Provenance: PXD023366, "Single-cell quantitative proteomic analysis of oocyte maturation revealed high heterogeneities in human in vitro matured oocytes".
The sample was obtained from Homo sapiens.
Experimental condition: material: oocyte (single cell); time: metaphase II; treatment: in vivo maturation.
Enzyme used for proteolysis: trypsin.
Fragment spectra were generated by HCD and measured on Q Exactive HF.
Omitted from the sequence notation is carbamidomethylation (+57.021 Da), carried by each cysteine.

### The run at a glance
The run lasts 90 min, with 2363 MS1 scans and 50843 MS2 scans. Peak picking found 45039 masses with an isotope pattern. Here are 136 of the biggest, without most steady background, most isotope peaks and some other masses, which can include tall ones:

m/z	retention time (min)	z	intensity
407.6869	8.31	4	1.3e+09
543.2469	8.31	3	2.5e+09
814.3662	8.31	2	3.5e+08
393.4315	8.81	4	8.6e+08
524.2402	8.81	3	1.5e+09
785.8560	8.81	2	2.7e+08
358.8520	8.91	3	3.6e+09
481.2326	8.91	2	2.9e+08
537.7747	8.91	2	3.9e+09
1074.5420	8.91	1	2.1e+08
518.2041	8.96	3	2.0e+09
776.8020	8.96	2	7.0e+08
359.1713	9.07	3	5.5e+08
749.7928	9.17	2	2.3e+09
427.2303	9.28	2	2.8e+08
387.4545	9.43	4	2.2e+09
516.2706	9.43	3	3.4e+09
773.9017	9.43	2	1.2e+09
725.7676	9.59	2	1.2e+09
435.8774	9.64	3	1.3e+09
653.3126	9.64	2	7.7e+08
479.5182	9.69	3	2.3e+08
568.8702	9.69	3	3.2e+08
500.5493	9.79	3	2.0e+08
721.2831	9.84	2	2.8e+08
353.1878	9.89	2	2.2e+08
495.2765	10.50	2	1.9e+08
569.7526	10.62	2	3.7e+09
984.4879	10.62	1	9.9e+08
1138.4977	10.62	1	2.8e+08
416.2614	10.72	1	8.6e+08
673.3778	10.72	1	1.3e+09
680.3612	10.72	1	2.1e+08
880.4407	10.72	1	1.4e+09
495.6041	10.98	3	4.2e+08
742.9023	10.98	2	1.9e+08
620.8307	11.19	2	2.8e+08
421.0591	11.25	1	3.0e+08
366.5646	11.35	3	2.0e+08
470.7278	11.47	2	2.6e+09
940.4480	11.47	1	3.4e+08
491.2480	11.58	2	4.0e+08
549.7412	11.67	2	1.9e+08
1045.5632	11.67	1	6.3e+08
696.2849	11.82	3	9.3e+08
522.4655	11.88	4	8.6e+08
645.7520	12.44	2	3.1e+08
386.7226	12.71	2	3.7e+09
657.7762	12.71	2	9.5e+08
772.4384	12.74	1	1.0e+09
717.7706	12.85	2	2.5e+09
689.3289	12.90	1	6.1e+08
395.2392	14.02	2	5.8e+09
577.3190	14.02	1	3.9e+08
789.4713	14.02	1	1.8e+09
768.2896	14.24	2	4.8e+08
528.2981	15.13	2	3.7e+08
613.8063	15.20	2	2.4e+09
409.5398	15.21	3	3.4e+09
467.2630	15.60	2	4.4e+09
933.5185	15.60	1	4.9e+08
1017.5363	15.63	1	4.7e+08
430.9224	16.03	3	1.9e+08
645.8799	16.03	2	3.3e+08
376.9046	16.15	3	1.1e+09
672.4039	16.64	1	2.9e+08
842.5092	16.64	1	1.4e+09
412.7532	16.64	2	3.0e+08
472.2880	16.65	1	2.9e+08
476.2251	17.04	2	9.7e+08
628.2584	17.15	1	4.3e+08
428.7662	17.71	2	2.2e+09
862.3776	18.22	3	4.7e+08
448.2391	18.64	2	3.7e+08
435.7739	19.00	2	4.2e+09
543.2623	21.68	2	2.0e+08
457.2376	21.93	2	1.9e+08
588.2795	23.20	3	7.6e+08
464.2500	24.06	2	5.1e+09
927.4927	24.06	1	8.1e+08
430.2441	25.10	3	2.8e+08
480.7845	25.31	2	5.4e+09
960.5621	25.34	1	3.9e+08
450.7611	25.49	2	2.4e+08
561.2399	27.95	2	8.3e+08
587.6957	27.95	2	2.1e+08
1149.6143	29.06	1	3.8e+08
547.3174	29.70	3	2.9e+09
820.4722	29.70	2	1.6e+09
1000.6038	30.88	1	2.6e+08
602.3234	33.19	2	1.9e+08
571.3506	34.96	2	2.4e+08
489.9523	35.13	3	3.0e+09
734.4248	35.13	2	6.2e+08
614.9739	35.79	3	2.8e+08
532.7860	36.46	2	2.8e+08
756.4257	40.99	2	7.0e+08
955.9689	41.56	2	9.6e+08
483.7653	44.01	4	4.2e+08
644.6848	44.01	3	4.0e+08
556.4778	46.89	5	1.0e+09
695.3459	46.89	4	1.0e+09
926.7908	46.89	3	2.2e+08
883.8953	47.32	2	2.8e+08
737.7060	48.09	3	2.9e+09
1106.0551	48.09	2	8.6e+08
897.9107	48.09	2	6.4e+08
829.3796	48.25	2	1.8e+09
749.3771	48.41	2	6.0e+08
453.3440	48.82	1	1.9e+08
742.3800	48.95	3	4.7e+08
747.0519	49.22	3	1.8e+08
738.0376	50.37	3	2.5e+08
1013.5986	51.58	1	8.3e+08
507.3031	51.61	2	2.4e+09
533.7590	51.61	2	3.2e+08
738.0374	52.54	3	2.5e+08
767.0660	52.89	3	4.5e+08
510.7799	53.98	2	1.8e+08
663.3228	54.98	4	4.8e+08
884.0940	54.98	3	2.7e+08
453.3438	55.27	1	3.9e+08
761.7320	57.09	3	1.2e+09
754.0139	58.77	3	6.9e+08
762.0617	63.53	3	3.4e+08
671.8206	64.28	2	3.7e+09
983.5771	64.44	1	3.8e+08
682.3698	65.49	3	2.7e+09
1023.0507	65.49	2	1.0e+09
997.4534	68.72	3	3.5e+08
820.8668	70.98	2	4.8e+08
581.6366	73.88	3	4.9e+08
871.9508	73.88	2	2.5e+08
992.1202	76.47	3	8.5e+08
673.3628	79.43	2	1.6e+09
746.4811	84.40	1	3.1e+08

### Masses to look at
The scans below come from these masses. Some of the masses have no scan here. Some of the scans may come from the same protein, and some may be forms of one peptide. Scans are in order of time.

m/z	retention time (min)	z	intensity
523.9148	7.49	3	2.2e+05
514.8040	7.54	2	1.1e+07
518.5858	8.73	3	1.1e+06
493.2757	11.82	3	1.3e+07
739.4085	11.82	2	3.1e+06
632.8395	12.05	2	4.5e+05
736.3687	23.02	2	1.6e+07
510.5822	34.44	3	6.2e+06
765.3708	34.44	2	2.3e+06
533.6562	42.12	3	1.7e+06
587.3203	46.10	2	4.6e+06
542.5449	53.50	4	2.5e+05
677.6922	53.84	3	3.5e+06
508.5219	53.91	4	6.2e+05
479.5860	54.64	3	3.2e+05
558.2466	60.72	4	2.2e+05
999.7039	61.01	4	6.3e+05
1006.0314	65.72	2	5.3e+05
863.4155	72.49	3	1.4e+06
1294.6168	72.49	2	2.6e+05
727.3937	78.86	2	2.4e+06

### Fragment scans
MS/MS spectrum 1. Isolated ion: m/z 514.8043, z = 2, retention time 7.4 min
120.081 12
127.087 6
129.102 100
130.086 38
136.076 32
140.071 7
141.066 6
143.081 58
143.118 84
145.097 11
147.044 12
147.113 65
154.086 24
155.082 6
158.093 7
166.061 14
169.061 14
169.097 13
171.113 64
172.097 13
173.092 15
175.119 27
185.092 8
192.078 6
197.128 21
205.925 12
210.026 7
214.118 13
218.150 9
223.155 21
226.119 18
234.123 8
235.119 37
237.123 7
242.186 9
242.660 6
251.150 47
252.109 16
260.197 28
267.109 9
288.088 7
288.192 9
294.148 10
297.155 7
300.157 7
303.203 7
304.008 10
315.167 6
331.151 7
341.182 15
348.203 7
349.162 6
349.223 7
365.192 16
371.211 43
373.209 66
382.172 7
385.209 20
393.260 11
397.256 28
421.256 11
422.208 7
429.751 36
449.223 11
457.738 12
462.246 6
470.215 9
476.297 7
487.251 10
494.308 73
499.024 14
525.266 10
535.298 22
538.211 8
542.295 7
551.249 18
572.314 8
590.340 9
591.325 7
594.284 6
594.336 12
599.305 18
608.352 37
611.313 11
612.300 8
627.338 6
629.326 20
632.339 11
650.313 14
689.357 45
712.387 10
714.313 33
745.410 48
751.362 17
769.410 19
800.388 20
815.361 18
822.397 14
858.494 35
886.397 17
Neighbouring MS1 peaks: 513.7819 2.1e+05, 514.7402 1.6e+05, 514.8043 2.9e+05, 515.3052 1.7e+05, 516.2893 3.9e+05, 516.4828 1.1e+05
Peptide: AVLHNPHLK (confidence 99%)
Matched peaks:
  129.10 y1-H2O
  143.12 a2
  494.31 y4
  373.21 y6^2
  147.11 y1
  171.11 b2
  745.41 y6
  130.09 y1-NH3
  608.35 y5
  429.75 y7^2
  858.49 y7
  260.20 y2
  397.26 y3
  535.30 b5
  385.21 b7^2
  769.41 b7
  365.19 int(LHN)
  421.26 b4
  393.26 a4
  242.19 y2-H2O
  348.20 int(PHL)
  476.30 y4-H2O
  591.33 y5-NH3
  349.16 int(HNP)
  462.25 int(LHNP)

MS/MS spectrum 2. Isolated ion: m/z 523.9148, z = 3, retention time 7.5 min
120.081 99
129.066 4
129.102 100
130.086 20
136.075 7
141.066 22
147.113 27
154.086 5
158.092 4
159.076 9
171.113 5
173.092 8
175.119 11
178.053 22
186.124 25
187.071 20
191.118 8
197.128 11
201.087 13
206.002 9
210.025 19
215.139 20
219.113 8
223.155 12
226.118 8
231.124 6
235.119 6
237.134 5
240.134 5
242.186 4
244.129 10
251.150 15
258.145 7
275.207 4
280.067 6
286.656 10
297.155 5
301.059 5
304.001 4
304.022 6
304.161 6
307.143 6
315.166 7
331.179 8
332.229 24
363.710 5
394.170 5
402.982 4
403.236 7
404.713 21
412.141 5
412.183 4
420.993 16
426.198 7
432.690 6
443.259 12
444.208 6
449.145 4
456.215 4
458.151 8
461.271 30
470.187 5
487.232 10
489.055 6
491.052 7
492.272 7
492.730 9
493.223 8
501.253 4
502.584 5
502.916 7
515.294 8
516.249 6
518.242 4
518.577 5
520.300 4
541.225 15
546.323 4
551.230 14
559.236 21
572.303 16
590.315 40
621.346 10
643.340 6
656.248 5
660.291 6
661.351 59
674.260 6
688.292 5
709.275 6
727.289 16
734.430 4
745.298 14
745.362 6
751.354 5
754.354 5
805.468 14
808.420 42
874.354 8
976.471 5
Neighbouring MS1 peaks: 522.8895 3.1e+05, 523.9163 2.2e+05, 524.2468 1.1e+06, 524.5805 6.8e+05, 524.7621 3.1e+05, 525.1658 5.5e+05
Peptide: HLCETLKHPM(ox)CK (confidence 90%)
Matched peaks:
  129.10 y1-H2O
  147.11 y1
  130.09 y1-NH3
  251.15 b2
  551.23 y4
  223.16 a2
  487.23 y4-CH4SO
  502.92 p-CH4SO^3 isotope
  660.29 y10^2
  307.14 y2
  518.58 p-NH3^3 isotope
  688.29 y5
  502.58 p-CH4SO^3
  754.35 b6
  501.25 b8-H2O^2
  518.24 p-NH3^3

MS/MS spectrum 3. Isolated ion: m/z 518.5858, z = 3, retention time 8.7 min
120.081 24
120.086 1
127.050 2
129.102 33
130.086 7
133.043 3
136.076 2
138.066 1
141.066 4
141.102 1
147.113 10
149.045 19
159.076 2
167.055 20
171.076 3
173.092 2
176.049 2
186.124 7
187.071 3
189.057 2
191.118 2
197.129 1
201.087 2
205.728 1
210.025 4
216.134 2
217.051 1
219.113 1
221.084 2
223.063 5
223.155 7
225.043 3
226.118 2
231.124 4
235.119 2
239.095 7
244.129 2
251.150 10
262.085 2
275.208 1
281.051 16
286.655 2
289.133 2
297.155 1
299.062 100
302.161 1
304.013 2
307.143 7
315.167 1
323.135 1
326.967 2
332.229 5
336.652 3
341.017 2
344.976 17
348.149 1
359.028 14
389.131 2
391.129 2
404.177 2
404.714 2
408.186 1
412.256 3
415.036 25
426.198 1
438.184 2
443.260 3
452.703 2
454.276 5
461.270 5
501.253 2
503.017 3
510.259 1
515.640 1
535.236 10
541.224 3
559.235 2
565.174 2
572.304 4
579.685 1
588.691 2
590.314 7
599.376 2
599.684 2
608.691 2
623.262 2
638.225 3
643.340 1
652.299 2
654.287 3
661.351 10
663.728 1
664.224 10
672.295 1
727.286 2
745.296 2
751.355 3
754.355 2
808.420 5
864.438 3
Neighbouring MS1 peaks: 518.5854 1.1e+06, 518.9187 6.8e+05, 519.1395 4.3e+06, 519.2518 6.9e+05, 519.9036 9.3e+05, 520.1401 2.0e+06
Against scan 2, this peptide measures about 15.99 Da lighter. Recurring here: that scan's b2, b6, y1 and y2. Moved by the same mass, divided by the ion's charge: that scan's y4 to 535.24, y5 to 672.30, y10^2 to 652.30.
Peptide: HLCETLKHPMCK (confidence 90%)
Matched peaks:
  129.10 y1-H2O
  147.11 y1
  535.24 y4
  251.15 b2
  223.16 a2
  307.14 y2
  130.09 y1-NH3
  133.04 imm. C(cam)
  864.44 b7-H2O
  336.65 y5^2
  501.25 b8-H2O^2
  438.18 y3
  623.26 b5-H2O
  289.13 y2-H2O
  652.30 y10^2
  754.36 b6
  672.30 y5
  510.26 b8^2

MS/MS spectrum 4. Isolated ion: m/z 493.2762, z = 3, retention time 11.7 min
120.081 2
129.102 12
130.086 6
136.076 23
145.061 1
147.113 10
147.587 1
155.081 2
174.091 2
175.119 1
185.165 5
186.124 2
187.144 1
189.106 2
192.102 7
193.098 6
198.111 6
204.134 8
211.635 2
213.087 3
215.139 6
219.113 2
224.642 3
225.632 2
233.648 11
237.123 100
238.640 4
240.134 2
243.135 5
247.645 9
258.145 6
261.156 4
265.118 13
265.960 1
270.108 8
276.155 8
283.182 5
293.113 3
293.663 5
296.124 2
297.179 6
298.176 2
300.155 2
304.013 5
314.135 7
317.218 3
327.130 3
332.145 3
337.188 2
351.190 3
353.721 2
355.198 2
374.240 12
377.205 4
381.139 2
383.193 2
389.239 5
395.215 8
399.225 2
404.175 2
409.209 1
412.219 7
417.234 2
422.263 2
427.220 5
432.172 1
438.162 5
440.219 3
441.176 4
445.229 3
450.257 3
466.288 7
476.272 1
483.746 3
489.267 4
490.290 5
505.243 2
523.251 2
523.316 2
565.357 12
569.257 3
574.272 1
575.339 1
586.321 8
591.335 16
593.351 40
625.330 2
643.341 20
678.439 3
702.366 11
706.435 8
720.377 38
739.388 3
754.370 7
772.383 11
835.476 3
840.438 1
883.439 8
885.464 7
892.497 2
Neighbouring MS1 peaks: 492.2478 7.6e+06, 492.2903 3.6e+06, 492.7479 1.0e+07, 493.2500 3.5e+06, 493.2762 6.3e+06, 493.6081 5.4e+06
Peptide: RHTVVLEGPDGIGK (confidence 99%)
Matched peaks:
  593.35 b5
  643.34 y7
  374.24 y4
  565.36 a5
  129.10 y1-H2O
  772.38 y8
  147.11 y1
  247.65 b4^2
  586.32 y6
  395.22 b3
  204.13 y2
  706.44 b6
  276.16 b2-H2O
  270.11 int(GPD)
  885.46 y9
  754.37 y8-H2O
  297.18 b5^2
  198.11 b3^2
  130.09 y1-NH3
  293.66 y6^2
  377.21 b3-H2O
  238.64 b4-H2O^2
  489.27 y5
  317.22 y3
  678.44 a6
  327.13 int(GPDG)
  835.48 b7
  399.23 int(VLEG)
  186.12 y2-H2O
  383.19 int(PDGI)
  892.50 b8
  625.33 y7-H2O
  189.11 b3-H2O^2
  353.72 b6^2
  300.16 int(LEG)
  575.34 b5-H2O
  476.27 b4-H2O
  147.59 b2^2
Likely interfering peptide: TYETTLEK, 2+, precursor 492.75. Ions: b2 265.12, y3 389.24, y4 490.29, y5 591.34, y6 720.38, y7 883.44

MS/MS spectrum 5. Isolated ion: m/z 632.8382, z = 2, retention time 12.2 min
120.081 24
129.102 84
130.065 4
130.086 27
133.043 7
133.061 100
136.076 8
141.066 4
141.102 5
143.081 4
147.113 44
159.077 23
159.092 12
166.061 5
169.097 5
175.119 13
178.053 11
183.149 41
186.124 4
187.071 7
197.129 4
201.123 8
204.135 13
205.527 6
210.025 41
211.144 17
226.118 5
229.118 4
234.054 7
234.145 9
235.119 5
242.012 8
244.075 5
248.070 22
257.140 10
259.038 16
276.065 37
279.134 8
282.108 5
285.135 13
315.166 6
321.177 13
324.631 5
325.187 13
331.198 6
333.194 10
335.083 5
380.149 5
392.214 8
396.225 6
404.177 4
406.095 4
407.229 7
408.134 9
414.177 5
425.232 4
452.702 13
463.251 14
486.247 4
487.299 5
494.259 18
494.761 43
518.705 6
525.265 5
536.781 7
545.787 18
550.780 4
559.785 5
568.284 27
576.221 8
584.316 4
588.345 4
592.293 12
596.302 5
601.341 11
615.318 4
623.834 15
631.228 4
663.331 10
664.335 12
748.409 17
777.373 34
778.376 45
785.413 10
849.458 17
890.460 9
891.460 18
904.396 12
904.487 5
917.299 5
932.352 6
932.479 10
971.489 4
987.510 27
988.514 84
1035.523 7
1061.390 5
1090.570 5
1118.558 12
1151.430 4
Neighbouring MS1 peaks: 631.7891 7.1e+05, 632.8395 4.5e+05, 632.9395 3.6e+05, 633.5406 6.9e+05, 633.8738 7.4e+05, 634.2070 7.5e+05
Peptide: ELRKEEFWK (confidence 80%)
Matched peaks:
  129.10 y1-H2O
  147.11 y1
  130.09 y1-NH3
  120.08 imm. F
  623.83 p-H2O^2
  1118.56 b8
  159.09 imm. W
  932.48 b7
  785.41 b6
  333.19 y2
  1090.57 a8
  904.49 a7
  559.79 b8^2
  550.78 b8-H2O^2
Likely interfering peptide: DCPLNAEAASSK, 2+, precursor 631.79. Ions: y2 234.15, b2 276.07, y3 321.18, y4 392.21, y5 463.25, y6 592.29, y7 663.33, y8 777.37, y9 890.46, y10 987.51

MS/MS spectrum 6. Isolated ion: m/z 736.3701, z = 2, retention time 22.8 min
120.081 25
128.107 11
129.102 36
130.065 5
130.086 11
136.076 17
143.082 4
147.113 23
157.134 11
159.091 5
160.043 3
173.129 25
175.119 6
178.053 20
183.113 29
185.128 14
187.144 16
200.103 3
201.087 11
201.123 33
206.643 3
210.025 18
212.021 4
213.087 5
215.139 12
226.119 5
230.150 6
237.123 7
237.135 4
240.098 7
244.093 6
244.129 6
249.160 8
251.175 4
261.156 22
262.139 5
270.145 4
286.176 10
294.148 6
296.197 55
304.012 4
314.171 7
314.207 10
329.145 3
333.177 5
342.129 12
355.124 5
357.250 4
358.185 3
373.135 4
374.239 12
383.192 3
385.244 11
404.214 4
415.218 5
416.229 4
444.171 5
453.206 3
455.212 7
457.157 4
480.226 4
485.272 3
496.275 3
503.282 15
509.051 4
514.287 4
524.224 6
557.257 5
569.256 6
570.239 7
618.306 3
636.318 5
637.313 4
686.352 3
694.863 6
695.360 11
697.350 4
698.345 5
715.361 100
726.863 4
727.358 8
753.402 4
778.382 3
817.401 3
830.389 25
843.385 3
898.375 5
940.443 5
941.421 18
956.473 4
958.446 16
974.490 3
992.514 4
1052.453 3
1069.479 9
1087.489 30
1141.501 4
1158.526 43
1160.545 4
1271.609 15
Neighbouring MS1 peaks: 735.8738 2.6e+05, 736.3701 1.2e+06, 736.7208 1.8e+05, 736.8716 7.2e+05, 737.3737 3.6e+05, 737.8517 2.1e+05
Peptide: VTLAEQDPDELNK (confidence 99%)
Matched peaks:
  715.36 y6
  296.20 b3-H2O
  1158.53 y10
  129.10 y1-H2O
  201.12 b2
  1087.49 y9
  183.11 b2-H2O
  830.39 y7
  173.13 a2
  147.11 y1
  261.16 y2
  941.42 y8-NH3
  958.45 y8
  187.14 int(TL-CO)
  1271.61 y11
  503.28 y4
  185.13 int(LA)
  374.24 y3
  215.14 int(TL)
  342.13 int(PDE)
  130.09 y1-NH3
  201.09 int(AE)
  385.24 b4
  157.13 int(LA-CO)
  286.18 int(TLA)
  314.21 b3
  1069.48 y9-H2O
  727.36 p-H2O^2
  314.17 int(LAE)
  455.21 int(PDEL)
  244.09 int(QD)
  569.26 int(PDELN)
  244.13 y2-NH3
  415.22 int(TLAE)
  940.44 y8-H2O
  444.17 int(AEQD)
  355.12 int(EQD-H2O)
  213.09 int(DP)
  357.25 a4
  1141.50 y10-NH3
  514.29 b5
  697.35 y6-H2O
  457.16 int(DPDE)
  373.14 int(EQD)
  618.31 y5
  496.28 b5-H2O
  329.15 int(AEQ)
  485.27 y4-H2O
  358.19 y6^2

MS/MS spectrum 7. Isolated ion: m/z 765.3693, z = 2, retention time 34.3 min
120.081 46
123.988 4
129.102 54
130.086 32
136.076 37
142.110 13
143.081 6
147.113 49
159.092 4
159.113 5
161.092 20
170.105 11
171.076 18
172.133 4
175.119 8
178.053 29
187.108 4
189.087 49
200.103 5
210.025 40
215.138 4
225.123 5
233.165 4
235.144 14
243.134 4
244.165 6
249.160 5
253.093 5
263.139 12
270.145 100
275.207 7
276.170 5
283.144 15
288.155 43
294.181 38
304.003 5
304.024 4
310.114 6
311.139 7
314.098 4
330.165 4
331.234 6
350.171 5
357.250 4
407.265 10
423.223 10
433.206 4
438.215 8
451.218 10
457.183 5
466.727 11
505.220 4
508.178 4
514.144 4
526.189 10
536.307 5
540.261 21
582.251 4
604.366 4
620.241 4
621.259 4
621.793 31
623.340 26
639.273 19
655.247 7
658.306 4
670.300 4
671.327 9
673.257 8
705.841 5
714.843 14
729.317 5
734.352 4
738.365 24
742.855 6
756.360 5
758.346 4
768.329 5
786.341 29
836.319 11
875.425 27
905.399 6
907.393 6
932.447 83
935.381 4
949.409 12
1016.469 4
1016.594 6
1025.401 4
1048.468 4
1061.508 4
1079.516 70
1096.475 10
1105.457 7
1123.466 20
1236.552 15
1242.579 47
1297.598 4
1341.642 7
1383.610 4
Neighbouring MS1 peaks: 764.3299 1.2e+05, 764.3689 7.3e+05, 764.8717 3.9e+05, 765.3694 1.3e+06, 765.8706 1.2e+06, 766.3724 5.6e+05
Peptide: TSVYFGHDSELFK (confidence 99%)
Matched peaks:
  270.15 b3-H2O
  932.45 y8
  1079.52 y9
  129.10 y1-H2O
  189.09 b2
  147.11 y1
  1242.58 y10
  120.08 imm. F
  288.16 b3
  294.18 y2
  136.08 imm. Y
  130.09 y1-NH3
  621.79 y10^2
  875.43 y7
  623.34 y5
  738.37 y6
  540.26 y9^2
  161.09 a2
  1123.47 b10
  171.08 b2-H2O
  283.14 int(YF-CO)
  1236.55 b11
  235.14 int(VY-CO)
  714.84 y12^2
  263.14 int(VY)
  466.73 y8^2
  423.22 a4
  451.22 b4
  407.27 y3
  671.33 y11^2
  438.22 y7^2
  1341.64 y11
  1105.46 b10-H2O
  311.14 int(YF)
  310.11 int(GHD)
  907.39 b8
  350.17 int(SVY)
  276.17 y2-H2O
  159.11 int(SV-CO)
  253.09 int(HD)
  756.36 p-H2O^2
  457.18 int(FGHD)
  225.12 int(EL-H2O)
  705.84 y12-H2O^2
  536.31 y4
  330.17 int(SEL)
  1383.61 b12
  243.13 int(EL)
  1061.51 y9-H2O
  187.11 int(SV)
  505.22 int(YFGH)
  433.21 b4-H2O
  215.14 int(EL-CO)

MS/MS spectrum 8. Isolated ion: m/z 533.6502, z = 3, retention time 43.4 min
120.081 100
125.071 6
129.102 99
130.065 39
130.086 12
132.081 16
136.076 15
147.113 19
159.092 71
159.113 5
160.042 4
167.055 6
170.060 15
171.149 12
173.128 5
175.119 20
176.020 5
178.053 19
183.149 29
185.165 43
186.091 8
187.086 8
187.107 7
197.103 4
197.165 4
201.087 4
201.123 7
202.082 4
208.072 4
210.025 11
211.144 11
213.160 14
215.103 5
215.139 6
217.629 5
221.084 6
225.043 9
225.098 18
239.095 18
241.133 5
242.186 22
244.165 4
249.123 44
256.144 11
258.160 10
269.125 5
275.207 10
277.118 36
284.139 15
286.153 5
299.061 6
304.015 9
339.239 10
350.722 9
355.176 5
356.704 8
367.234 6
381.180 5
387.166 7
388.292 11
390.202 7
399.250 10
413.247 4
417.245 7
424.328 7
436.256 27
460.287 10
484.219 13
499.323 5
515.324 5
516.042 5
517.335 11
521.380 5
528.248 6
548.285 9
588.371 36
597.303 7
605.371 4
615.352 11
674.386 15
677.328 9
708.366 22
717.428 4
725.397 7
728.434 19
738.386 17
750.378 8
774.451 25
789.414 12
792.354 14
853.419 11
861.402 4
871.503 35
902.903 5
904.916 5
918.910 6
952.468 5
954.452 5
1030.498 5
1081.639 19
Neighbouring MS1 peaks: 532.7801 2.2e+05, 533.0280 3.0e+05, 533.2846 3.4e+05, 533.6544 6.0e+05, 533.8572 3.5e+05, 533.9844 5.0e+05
Peptide: FELKPIPWAELKK (confidence 99%)
Matched peaks:
  120.08 imm. F
  129.10 y1-H2O
  159.09 imm. W
  249.12 a2
  588.37 y5
  277.12 b2
  871.50 y7
  436.26 y7^2
  774.45 y6
  728.43 b6
  147.11 y1
  1081.64 y9
  484.22 int(PWAE)
  130.09 y1-NH3
  388.29 y3
  517.34 y4
  615.35 b5
  275.21 y2
  339.24 int(LKP)
  387.17 int(WAE)
  597.30 int(PWAEL)
  390.20 b3
  725.40 int(PWAELK)
  355.18 int(PWA)
  499.32 y4-H2O
  605.37 y10^2
  413.25 b7^2
  717.43 y12-H2O^2

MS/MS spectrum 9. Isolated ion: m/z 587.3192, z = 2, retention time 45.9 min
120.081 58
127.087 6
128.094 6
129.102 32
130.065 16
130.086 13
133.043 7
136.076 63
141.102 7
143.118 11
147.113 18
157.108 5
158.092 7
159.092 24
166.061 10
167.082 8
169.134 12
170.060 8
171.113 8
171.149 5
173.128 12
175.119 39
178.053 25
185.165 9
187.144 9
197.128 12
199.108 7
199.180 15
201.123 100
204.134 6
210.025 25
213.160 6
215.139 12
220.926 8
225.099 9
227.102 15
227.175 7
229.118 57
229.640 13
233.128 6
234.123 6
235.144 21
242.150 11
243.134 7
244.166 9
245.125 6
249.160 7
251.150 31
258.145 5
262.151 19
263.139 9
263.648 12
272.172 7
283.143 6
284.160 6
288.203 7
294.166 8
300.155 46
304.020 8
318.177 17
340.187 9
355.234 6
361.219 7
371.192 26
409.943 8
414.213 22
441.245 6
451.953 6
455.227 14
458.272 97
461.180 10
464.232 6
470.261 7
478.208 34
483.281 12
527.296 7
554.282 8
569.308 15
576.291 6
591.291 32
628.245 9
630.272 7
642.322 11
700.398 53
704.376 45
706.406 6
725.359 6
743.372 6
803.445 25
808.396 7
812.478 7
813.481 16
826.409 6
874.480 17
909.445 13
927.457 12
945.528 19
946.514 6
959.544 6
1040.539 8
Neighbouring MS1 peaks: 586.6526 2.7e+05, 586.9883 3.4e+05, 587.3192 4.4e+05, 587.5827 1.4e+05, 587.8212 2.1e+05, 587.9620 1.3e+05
Peptide: DIAAVLICNGK (confidence 99%)
Matched peaks:
  201.12 a2
  229.12 b2
  300.16 b3
  704.38 y6
  478.21 y4
  591.29 y5
  129.10 y1-H2O
  371.19 b4
  803.45 y7
  147.11 y1
  874.48 y8
  318.18 y3
  130.09 y1-NH3
  242.15 int(AAV)
  461.18 y4-NH3
  470.26 b5
  133.04 imm. C(cam)
  355.23 int(IAAV)
  204.13 y2

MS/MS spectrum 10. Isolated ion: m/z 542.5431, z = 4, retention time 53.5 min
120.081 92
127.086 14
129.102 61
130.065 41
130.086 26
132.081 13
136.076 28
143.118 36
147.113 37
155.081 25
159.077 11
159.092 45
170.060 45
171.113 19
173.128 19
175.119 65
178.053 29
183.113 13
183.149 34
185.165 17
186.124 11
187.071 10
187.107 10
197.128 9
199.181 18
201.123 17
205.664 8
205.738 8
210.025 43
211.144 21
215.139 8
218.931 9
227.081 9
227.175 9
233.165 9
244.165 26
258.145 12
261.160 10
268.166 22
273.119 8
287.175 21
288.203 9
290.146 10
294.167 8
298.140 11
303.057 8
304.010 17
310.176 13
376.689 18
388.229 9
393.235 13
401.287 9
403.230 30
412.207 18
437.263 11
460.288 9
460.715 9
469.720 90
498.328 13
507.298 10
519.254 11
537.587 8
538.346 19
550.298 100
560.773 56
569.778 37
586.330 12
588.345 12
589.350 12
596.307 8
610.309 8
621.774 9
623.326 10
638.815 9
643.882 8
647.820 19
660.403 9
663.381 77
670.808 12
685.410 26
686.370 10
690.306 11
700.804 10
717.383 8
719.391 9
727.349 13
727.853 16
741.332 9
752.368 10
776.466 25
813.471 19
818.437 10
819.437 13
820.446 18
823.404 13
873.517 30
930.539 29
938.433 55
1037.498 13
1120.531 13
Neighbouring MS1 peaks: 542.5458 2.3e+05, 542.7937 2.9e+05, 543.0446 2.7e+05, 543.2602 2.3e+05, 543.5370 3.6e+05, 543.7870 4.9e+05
Peptide: RHVTEEADVTVGPLIFLDR (confidence 99%)
Matched peaks:
  550.30 y4
  120.08 imm. F
  469.72 b8^2
  663.38 y5
  175.12 y1
  560.77 b10-H2O^2
  938.43 b8
  569.78 b10^2
  183.15 int(PL-CO)
  873.52 y7
  403.23 y3
  930.54 y8
  776.47 y6
  155.08 int(GP)
  268.17 int(GPL)
  211.14 int(PL)
  647.82 b12^2
  173.13 int(VT-CO)
  199.18 int(LI-CO)
  412.21 b7^2
  376.69 b6^2
  201.12 int(VT)
  127.09 int(GP-CO)
  183.11 int(VT-H2O)
  393.24 b3
  823.40 b7
  1120.53 b10-H2O
  1037.50 b9
  258.15 int(TVG)
  437.26 y7^2
  519.25 b9^2
  159.08 int(AD-CO)
  623.33 b5
  752.37 b6
  187.07 int(AD)
  290.15 y2
  261.16 int(IF)
  233.17 int(IF-CO)
  227.18 int(LI)
  460.72 b8-H2O^2
  638.82 b12-H2O^2
  273.12 y2-NH3
  294.17 b2
  610.31 b11-H2O^2

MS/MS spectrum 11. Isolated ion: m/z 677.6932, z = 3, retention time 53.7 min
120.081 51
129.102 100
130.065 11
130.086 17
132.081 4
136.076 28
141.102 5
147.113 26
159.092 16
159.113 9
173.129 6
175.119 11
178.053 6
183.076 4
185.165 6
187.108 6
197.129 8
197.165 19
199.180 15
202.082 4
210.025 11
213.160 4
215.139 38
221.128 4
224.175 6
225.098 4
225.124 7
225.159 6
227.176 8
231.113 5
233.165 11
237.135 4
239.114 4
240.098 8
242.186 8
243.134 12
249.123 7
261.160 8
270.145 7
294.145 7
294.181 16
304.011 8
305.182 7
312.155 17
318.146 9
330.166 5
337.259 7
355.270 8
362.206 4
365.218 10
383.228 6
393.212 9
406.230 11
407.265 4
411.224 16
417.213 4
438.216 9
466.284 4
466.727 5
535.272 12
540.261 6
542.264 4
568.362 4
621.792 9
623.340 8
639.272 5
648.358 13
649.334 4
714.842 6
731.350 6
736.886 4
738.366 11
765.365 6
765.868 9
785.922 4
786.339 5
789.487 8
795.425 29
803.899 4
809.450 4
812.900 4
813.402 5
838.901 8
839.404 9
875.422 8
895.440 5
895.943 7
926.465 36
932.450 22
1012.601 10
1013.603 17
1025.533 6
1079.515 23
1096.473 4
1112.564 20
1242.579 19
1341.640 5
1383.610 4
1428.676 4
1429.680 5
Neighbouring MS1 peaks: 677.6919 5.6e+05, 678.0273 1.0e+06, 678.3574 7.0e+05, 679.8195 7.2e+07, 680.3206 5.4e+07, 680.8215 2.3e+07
Against scan 7, the neutral mass is about 501.33 Da heavier. The peaks in common include scan 7's y8, y8^2, y9, y9^2, y10, y10^2, y11 and y12^2. Moved by the same mass: that scan's b3 to 789.49 (b7 here).
Peptide: KLIFTSVYFGHDSELFK (confidence 99%)
Matched peaks:
  129.10 y1-H2O
  120.08 imm. F
  136.08 imm. Y
  147.11 y1
  1079.52 y9
  932.45 y8
  1242.58 y10
  130.09 y1-NH3
  312.16 int(SEL-H2O)
  294.18 y2
  738.37 y6
  839.40 y14^2 isotope
  438.22 y7^2
  621.79 y10^2
  765.87 y13^2 isotope
  789.49 b7
  875.42 y7
  242.19 b2
  355.27 b3
  838.90 y14^2
  623.34 y5
  337.26 b3-H2O
  895.94 y15^2 isotope
  224.18 b2-H2O
  765.37 y13^2
  540.26 y9^2
  225.16 b2-NH3
  714.84 y12^2
  330.17 int(SEL)
  895.44 y15^2
  466.73 y8^2
  813.40 b14^2 isotope
  1341.64 y11
  1429.68 y12 isotope
  812.90 b14^2
  803.90 b14-H2O^2
  407.27 y3
  1428.68 y12
  362.21 int(IFT)

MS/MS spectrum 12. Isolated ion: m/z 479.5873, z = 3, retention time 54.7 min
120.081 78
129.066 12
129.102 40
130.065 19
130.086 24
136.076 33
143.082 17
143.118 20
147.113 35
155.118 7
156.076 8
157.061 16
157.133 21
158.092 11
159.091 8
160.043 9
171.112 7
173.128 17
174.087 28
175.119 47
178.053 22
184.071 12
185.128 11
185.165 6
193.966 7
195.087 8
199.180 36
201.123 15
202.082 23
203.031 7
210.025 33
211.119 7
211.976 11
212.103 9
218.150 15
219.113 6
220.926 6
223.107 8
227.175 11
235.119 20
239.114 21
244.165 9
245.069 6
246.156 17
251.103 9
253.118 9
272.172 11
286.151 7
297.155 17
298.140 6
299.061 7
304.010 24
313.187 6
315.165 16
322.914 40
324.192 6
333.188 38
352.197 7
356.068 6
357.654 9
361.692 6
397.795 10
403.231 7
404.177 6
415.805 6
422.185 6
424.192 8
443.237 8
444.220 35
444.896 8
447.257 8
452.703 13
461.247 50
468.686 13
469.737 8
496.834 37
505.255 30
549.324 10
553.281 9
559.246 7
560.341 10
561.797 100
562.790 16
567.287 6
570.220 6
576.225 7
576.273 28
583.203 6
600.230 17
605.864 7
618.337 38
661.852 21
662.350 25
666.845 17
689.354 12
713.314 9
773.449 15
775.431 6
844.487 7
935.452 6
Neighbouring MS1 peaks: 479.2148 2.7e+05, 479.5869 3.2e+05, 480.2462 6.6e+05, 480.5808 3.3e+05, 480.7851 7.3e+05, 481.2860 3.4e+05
Peptide: no peptide assigned

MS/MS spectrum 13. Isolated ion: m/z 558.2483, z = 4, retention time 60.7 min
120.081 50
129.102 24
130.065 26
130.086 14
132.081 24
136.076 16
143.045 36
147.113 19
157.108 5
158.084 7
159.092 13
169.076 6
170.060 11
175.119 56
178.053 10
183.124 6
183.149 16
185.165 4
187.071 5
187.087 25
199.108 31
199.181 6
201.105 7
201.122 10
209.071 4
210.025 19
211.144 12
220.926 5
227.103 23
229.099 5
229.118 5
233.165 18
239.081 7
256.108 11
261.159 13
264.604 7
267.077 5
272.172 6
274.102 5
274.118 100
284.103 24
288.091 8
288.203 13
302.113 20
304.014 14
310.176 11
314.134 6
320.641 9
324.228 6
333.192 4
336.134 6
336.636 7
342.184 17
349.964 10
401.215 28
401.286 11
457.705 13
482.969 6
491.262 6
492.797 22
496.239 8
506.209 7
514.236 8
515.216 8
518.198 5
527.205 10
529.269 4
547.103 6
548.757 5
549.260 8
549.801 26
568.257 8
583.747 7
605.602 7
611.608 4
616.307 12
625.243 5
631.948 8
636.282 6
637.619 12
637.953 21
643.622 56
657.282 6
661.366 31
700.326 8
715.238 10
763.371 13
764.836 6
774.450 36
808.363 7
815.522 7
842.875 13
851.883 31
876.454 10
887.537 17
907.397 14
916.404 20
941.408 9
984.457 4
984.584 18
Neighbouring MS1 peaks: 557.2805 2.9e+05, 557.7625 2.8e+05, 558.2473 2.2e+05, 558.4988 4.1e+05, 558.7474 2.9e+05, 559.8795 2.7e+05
Peptide: DWPESSEKIEDIFSQPER with a potassium ion in place of a proton (+37.956 Da) (unlocalised) (confidence 90%)
Matched peaks:
  274.12 a2
  175.12 y1
  643.62 y16^3
  120.08 imm. F
  851.88 y14^2
  401.22 y3
  284.10 b2-H2O
  916.40 y15^2
  302.11 b2
  907.40 y15-H2O^2
  763.37 y6
  842.88 y14-H2O^2
  159.09 imm. W
  616.31 y5
  876.45 y7
  941.41 b8-H2O
  515.22 y8^2
  568.26 y14^3
  700.33 y11^2
  808.36 y13^2
  506.21 y8-H2O^2
  482.97 y16^4
  314.13 int(PES)
  636.28 y10^2
  157.11 y1-H2O
  529.27 y4

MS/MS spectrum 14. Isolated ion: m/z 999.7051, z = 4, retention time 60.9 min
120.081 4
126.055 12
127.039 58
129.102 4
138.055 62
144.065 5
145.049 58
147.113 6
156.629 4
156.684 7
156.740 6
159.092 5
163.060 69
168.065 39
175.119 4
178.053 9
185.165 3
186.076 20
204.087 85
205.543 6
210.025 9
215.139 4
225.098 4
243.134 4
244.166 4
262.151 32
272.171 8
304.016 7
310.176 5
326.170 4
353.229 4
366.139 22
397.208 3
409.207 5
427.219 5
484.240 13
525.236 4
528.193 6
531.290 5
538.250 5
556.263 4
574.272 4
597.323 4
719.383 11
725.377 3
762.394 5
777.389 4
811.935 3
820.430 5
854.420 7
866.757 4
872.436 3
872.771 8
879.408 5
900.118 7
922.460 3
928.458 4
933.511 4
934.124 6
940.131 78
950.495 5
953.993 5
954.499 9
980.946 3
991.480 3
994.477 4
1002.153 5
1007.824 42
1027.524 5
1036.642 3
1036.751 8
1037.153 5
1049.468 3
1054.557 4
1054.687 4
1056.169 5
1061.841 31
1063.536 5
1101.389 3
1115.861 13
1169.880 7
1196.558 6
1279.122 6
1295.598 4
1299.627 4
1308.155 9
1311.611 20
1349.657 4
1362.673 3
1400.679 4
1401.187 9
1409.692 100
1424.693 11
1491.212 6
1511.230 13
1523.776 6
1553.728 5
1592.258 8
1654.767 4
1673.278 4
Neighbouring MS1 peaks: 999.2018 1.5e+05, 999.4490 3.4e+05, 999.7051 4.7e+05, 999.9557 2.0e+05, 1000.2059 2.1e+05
Peptide: VPRPGPDTLQFTVDVFHFAN(HexNAc2Hex6)DSR isolated at M+2 (confidence 90%)
Matched peaks:
  1409.69 Y1^2
  204.09 oxonium HexNAc
  940.13 Y1^3
  138.06 oxonium HexNAc fragment
  1007.82 Y2^3
  168.07 oxonium HexNAc-2H2O
  262.15 y2
  1061.84 Y3^3
  366.14 oxonium HexHexNAc
  186.08 oxonium HexNAc-H2O
  1115.86 Y4^3
  1511.23 Y2^2
  719.38 b7
  954.50 b17^2 isotope
  1308.16 Y0^2
  1592.26 Y3^2
  872.77 Y0^3 isotope
  1169.88 Y5^3
  528.19 oxonium Hex2HexNAc
  1523.78 b14
  820.43 b8
  531.29 b10^2
  427.22 int(PDTL)
  144.07 oxonium HexNAc fragment
  762.39 b14^2
  538.25 y9-NH3^2
  1027.52 b18^2
  953.99 b17^2
  215.14 int(TL)
  120.08 imm. F
  175.12 y1
  933.51 b9
  353.23 b3
  1673.28 Y4^2
  811.94 b15^2
  872.44 Y0^3

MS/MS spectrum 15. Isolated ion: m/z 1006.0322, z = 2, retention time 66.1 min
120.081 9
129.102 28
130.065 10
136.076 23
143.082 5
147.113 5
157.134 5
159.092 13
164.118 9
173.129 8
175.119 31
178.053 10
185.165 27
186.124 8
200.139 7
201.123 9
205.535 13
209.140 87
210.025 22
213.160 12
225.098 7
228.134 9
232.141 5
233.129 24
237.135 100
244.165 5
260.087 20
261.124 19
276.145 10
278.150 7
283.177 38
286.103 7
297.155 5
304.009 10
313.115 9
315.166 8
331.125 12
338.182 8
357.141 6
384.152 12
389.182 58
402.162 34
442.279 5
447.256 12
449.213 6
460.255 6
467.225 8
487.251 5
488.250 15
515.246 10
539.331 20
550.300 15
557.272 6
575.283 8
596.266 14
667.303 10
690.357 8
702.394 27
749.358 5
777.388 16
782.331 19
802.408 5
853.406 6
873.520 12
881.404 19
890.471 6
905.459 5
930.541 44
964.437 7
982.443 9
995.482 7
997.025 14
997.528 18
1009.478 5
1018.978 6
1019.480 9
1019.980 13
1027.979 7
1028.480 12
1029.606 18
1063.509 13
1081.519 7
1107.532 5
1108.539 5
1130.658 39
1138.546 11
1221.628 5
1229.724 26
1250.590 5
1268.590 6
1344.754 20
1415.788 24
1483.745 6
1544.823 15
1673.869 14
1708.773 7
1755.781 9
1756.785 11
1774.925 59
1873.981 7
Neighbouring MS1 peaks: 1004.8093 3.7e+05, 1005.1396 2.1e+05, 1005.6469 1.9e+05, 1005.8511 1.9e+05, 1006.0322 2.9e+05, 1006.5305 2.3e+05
Relative to scan 10, the neutral mass is about 156.09 Da lighter. The peaks in common include that scan's y1, y4, y7 and y8. Shifted by that mass: that scan's b3 to 237.14 (b2 here), b5 to 467.23 (b4 here), b6 to 596.27 (b5 here), b7 to 667.30 (b6 here), b8 to 782.33 (b7 here).
Peptide: HVTEEADVTVGPLIFLDR (confidence 99%)
Matched peaks:
  237.14 b2
  209.14 a2
  1774.93 y16
  930.54 y8
  1130.66 y10
  175.12 y1
  1229.72 y11
  1415.79 y13
  1344.75 y12
  782.33 b7
  881.40 b8
  997.53 p-H2O^2 isotope
  1029.61 y9
  550.30 y4
  1544.82 y14
  997.03 p-H2O^2
  596.27 b5
  1673.87 y15
  1063.51 b10-H2O
  873.52 y7
  1138.55 b11
  667.30 b6
  120.08 imm. F
  201.12 int(VT)
  982.44 b9
  467.23 b4
  173.13 int(VT-CO)
  338.18 b3
  1873.98 y17
  964.44 b9-H2O
  1081.52 b10
  853.41 a8
  449.21 b4-H2O

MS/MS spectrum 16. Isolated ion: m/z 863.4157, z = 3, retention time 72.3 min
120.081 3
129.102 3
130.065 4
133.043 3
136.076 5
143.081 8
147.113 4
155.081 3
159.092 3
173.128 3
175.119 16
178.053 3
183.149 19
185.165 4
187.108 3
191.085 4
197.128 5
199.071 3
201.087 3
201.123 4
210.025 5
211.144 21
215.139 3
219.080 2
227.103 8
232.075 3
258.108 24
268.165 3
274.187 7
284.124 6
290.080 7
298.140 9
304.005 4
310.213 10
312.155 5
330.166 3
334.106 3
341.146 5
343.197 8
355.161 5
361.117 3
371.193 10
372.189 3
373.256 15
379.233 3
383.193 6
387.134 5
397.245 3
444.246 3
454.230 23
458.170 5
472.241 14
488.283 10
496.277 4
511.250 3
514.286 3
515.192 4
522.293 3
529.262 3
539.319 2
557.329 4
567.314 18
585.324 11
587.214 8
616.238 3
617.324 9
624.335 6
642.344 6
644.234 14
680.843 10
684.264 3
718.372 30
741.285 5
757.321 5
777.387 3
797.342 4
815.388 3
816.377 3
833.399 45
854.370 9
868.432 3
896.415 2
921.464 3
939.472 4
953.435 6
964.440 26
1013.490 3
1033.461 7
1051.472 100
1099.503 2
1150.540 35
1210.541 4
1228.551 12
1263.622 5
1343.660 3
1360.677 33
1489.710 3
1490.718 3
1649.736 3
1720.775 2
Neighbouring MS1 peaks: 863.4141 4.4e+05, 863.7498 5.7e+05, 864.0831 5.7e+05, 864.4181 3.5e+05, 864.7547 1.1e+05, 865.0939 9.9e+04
Peptide: AADLTLGPEACEPLVSMDTEDVVR (confidence 99%)
Matched peaks:
  1051.47 y9
  833.40 y7
  1150.54 y10
  1360.68 y12
  718.37 y6
  964.44 y8
  258.11 b3
  454.23 b5-H2O
  211.14 int(PL)
  183.15 int(PL-CO)
  567.31 b6-H2O
  175.12 y1
  373.26 y3
  472.24 b5
  1228.55 b12
  585.32 b6
  371.19 b4
  488.28 y4
  310.21 int(PLV)
  680.84 y12^2
  617.32 y5
  298.14 int(PEA)
  587.21 int(PEACE)
  343.20 a4
  227.10 int(PE)
  143.08 b2
  1033.46 y9-H2O
  274.19 y2
  290.08 int(CE)
  284.12 int(GPE)
  624.34 b7-H2O
  642.34 b7
  1263.62 y11
  312.16 int(DLT-H2O)
  355.16 int(GPEA)
  197.13 int(LT-H2O)
  458.17 int(PEAC)
  387.13 int(CEP)
  939.47 b10
  1210.54 b12-H2O
  191.09 int(SM-CO)
  557.33 a6
  868.43 b9
  1490.72 y13 isotope
  921.46 b10-H2O
  361.12 int(EAC)
  684.26 int(PEACEP)
  133.04 imm. C(cam)
  215.14 int(LT)
  268.17 int(LGP)
  1343.66 y12-NH3
  155.08 int(GP)
  187.11 int(VS)
  232.08 int(AC)
  1649.74 y14
  334.11 int(SMD)
  330.17 int(DLT)
  815.39 y7-H2O
  397.25 int(PLVS)
  1489.71 y13
  816.38 y7-NH3
  201.09 int(EA)
  444.25 a5
  219.08 int(SM)
  1720.78 y15
  1099.50 b11

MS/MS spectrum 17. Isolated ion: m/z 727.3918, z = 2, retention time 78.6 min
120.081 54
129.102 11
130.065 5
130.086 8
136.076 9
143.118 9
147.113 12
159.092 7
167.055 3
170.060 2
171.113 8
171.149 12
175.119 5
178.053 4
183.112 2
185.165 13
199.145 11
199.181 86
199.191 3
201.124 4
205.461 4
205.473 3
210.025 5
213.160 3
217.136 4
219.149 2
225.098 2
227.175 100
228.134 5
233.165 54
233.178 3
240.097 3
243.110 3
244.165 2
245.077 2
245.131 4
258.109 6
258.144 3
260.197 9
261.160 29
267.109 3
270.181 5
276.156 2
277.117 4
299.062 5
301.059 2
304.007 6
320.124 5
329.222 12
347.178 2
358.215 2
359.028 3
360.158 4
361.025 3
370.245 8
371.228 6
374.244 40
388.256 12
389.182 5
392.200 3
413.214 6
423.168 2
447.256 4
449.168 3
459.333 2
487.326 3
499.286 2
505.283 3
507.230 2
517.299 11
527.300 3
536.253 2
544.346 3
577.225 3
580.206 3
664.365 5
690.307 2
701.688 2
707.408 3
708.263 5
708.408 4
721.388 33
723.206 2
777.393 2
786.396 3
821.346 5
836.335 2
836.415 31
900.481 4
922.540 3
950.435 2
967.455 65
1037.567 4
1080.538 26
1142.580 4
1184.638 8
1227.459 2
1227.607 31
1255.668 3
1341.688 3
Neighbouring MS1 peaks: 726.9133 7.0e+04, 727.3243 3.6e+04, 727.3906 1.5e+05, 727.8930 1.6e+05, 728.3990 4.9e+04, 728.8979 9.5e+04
Peptide: ILFIMDGFEQLK (confidence 99%)
Matched peaks:
  227.18 b2
  199.18 a2
  967.46 y8
  233.17 int(LF-CO)
  120.08 imm. F
  374.24 b3
  721.39 y6
  836.42 y7
  1227.61 y10
  261.16 int(LF)
  1080.54 y9
  388.26 y3
  147.11 y1
  517.30 y4
  129.10 y1-H2O
  260.20 y2
  130.09 y1-NH3
  370.25 y3-H2O
  371.23 y3-NH3
  258.11 int(EQ)
  320.12 int(DGF)
  664.37 y5
  245.13 int(IM)
  277.12 int(FE)
  217.14 int(IM-CO)
  360.16 int(IMD)
  487.33 b4
  449.17 int(DGFE)
  240.10 int(EQ-H2O)
  505.28 int(LFIM)
  392.20 int(FIM)
  950.44 y8-NH3
  499.29 y4-H2O
  507.23 int(FIMD)
  459.33 a4

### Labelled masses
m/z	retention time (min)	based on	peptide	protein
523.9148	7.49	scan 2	HLCETLKHPM(ox)CK	NLRP9
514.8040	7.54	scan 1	AVLHNPHLK	NLRP9
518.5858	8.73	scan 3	HLCETLKHPMCK	NLRP9
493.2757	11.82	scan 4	RHTVVLEGPDGIGK	NLRP9
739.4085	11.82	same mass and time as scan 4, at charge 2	RHTVVLEGPDGIGK	NLRP9
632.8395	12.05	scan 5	ELRKEEFWK (uncertain)	NLRP9, if the peptide is right
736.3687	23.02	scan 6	VTLAEQDPDELNK	ZP3 (or a close relative)
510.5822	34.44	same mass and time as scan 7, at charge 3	TSVYFGHDSELFK	NLRP9
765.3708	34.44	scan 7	TSVYFGHDSELFK	NLRP9
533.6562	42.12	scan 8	FELKPIPWAELKK	NLRP9
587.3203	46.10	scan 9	DIAAVLICNGK	NLRP9
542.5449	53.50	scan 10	RHVTEEADVTVGPLIFLDR	ZP3
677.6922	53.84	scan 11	KLIFTSVYFGHDSELFK	NLRP9
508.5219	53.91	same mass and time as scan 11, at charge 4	KLIFTSVYFGHDSELFK	NLRP9
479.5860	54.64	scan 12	unassigned	-
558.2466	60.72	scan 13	DWPESSEKIEDIFSQPER, carrying a potassium ion in place of a proton (+37.956 Da) at an undetermined site	NLRP9
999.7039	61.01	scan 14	VPRPGPDTLQFTVDVFHFAN(HexNAc2Hex6)DSR isolated at M+2	ZP3 (or a close relative)
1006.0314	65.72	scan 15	HVTEEADVTVGPLIFLDR	ZP3
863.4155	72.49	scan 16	AADLTLGPEACEPLVSMDTEDVVR	ZP3
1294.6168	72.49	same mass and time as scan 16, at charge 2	AADLTLGPEACEPLVSMDTEDVVR	ZP3
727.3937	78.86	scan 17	ILFIMDGFEQLK	NLRP9

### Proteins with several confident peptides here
- Scans 1, 2, 3, 4, 7, 8, 9, 11, 13 and 17: 9 peptides of NACHT, LRR and PYD domains-containing protein 9 (NLRP9, Q7RTR0). These scans cover residues 37-49, 145-158, 205-234, 663-688, 704-715 and 847-857 of its 991 residues. Scan 5 may belong here too.
- Scans 6, 10, 14, 15 and 16: 5 peptides of Zona pellucida sperm-binding protein 3 (ZP3, P21754). These scans cover residues 68-91, 253-275, 286-298 and 352-370 of its 424 residues. 2 of the peptides could also come from a close relative.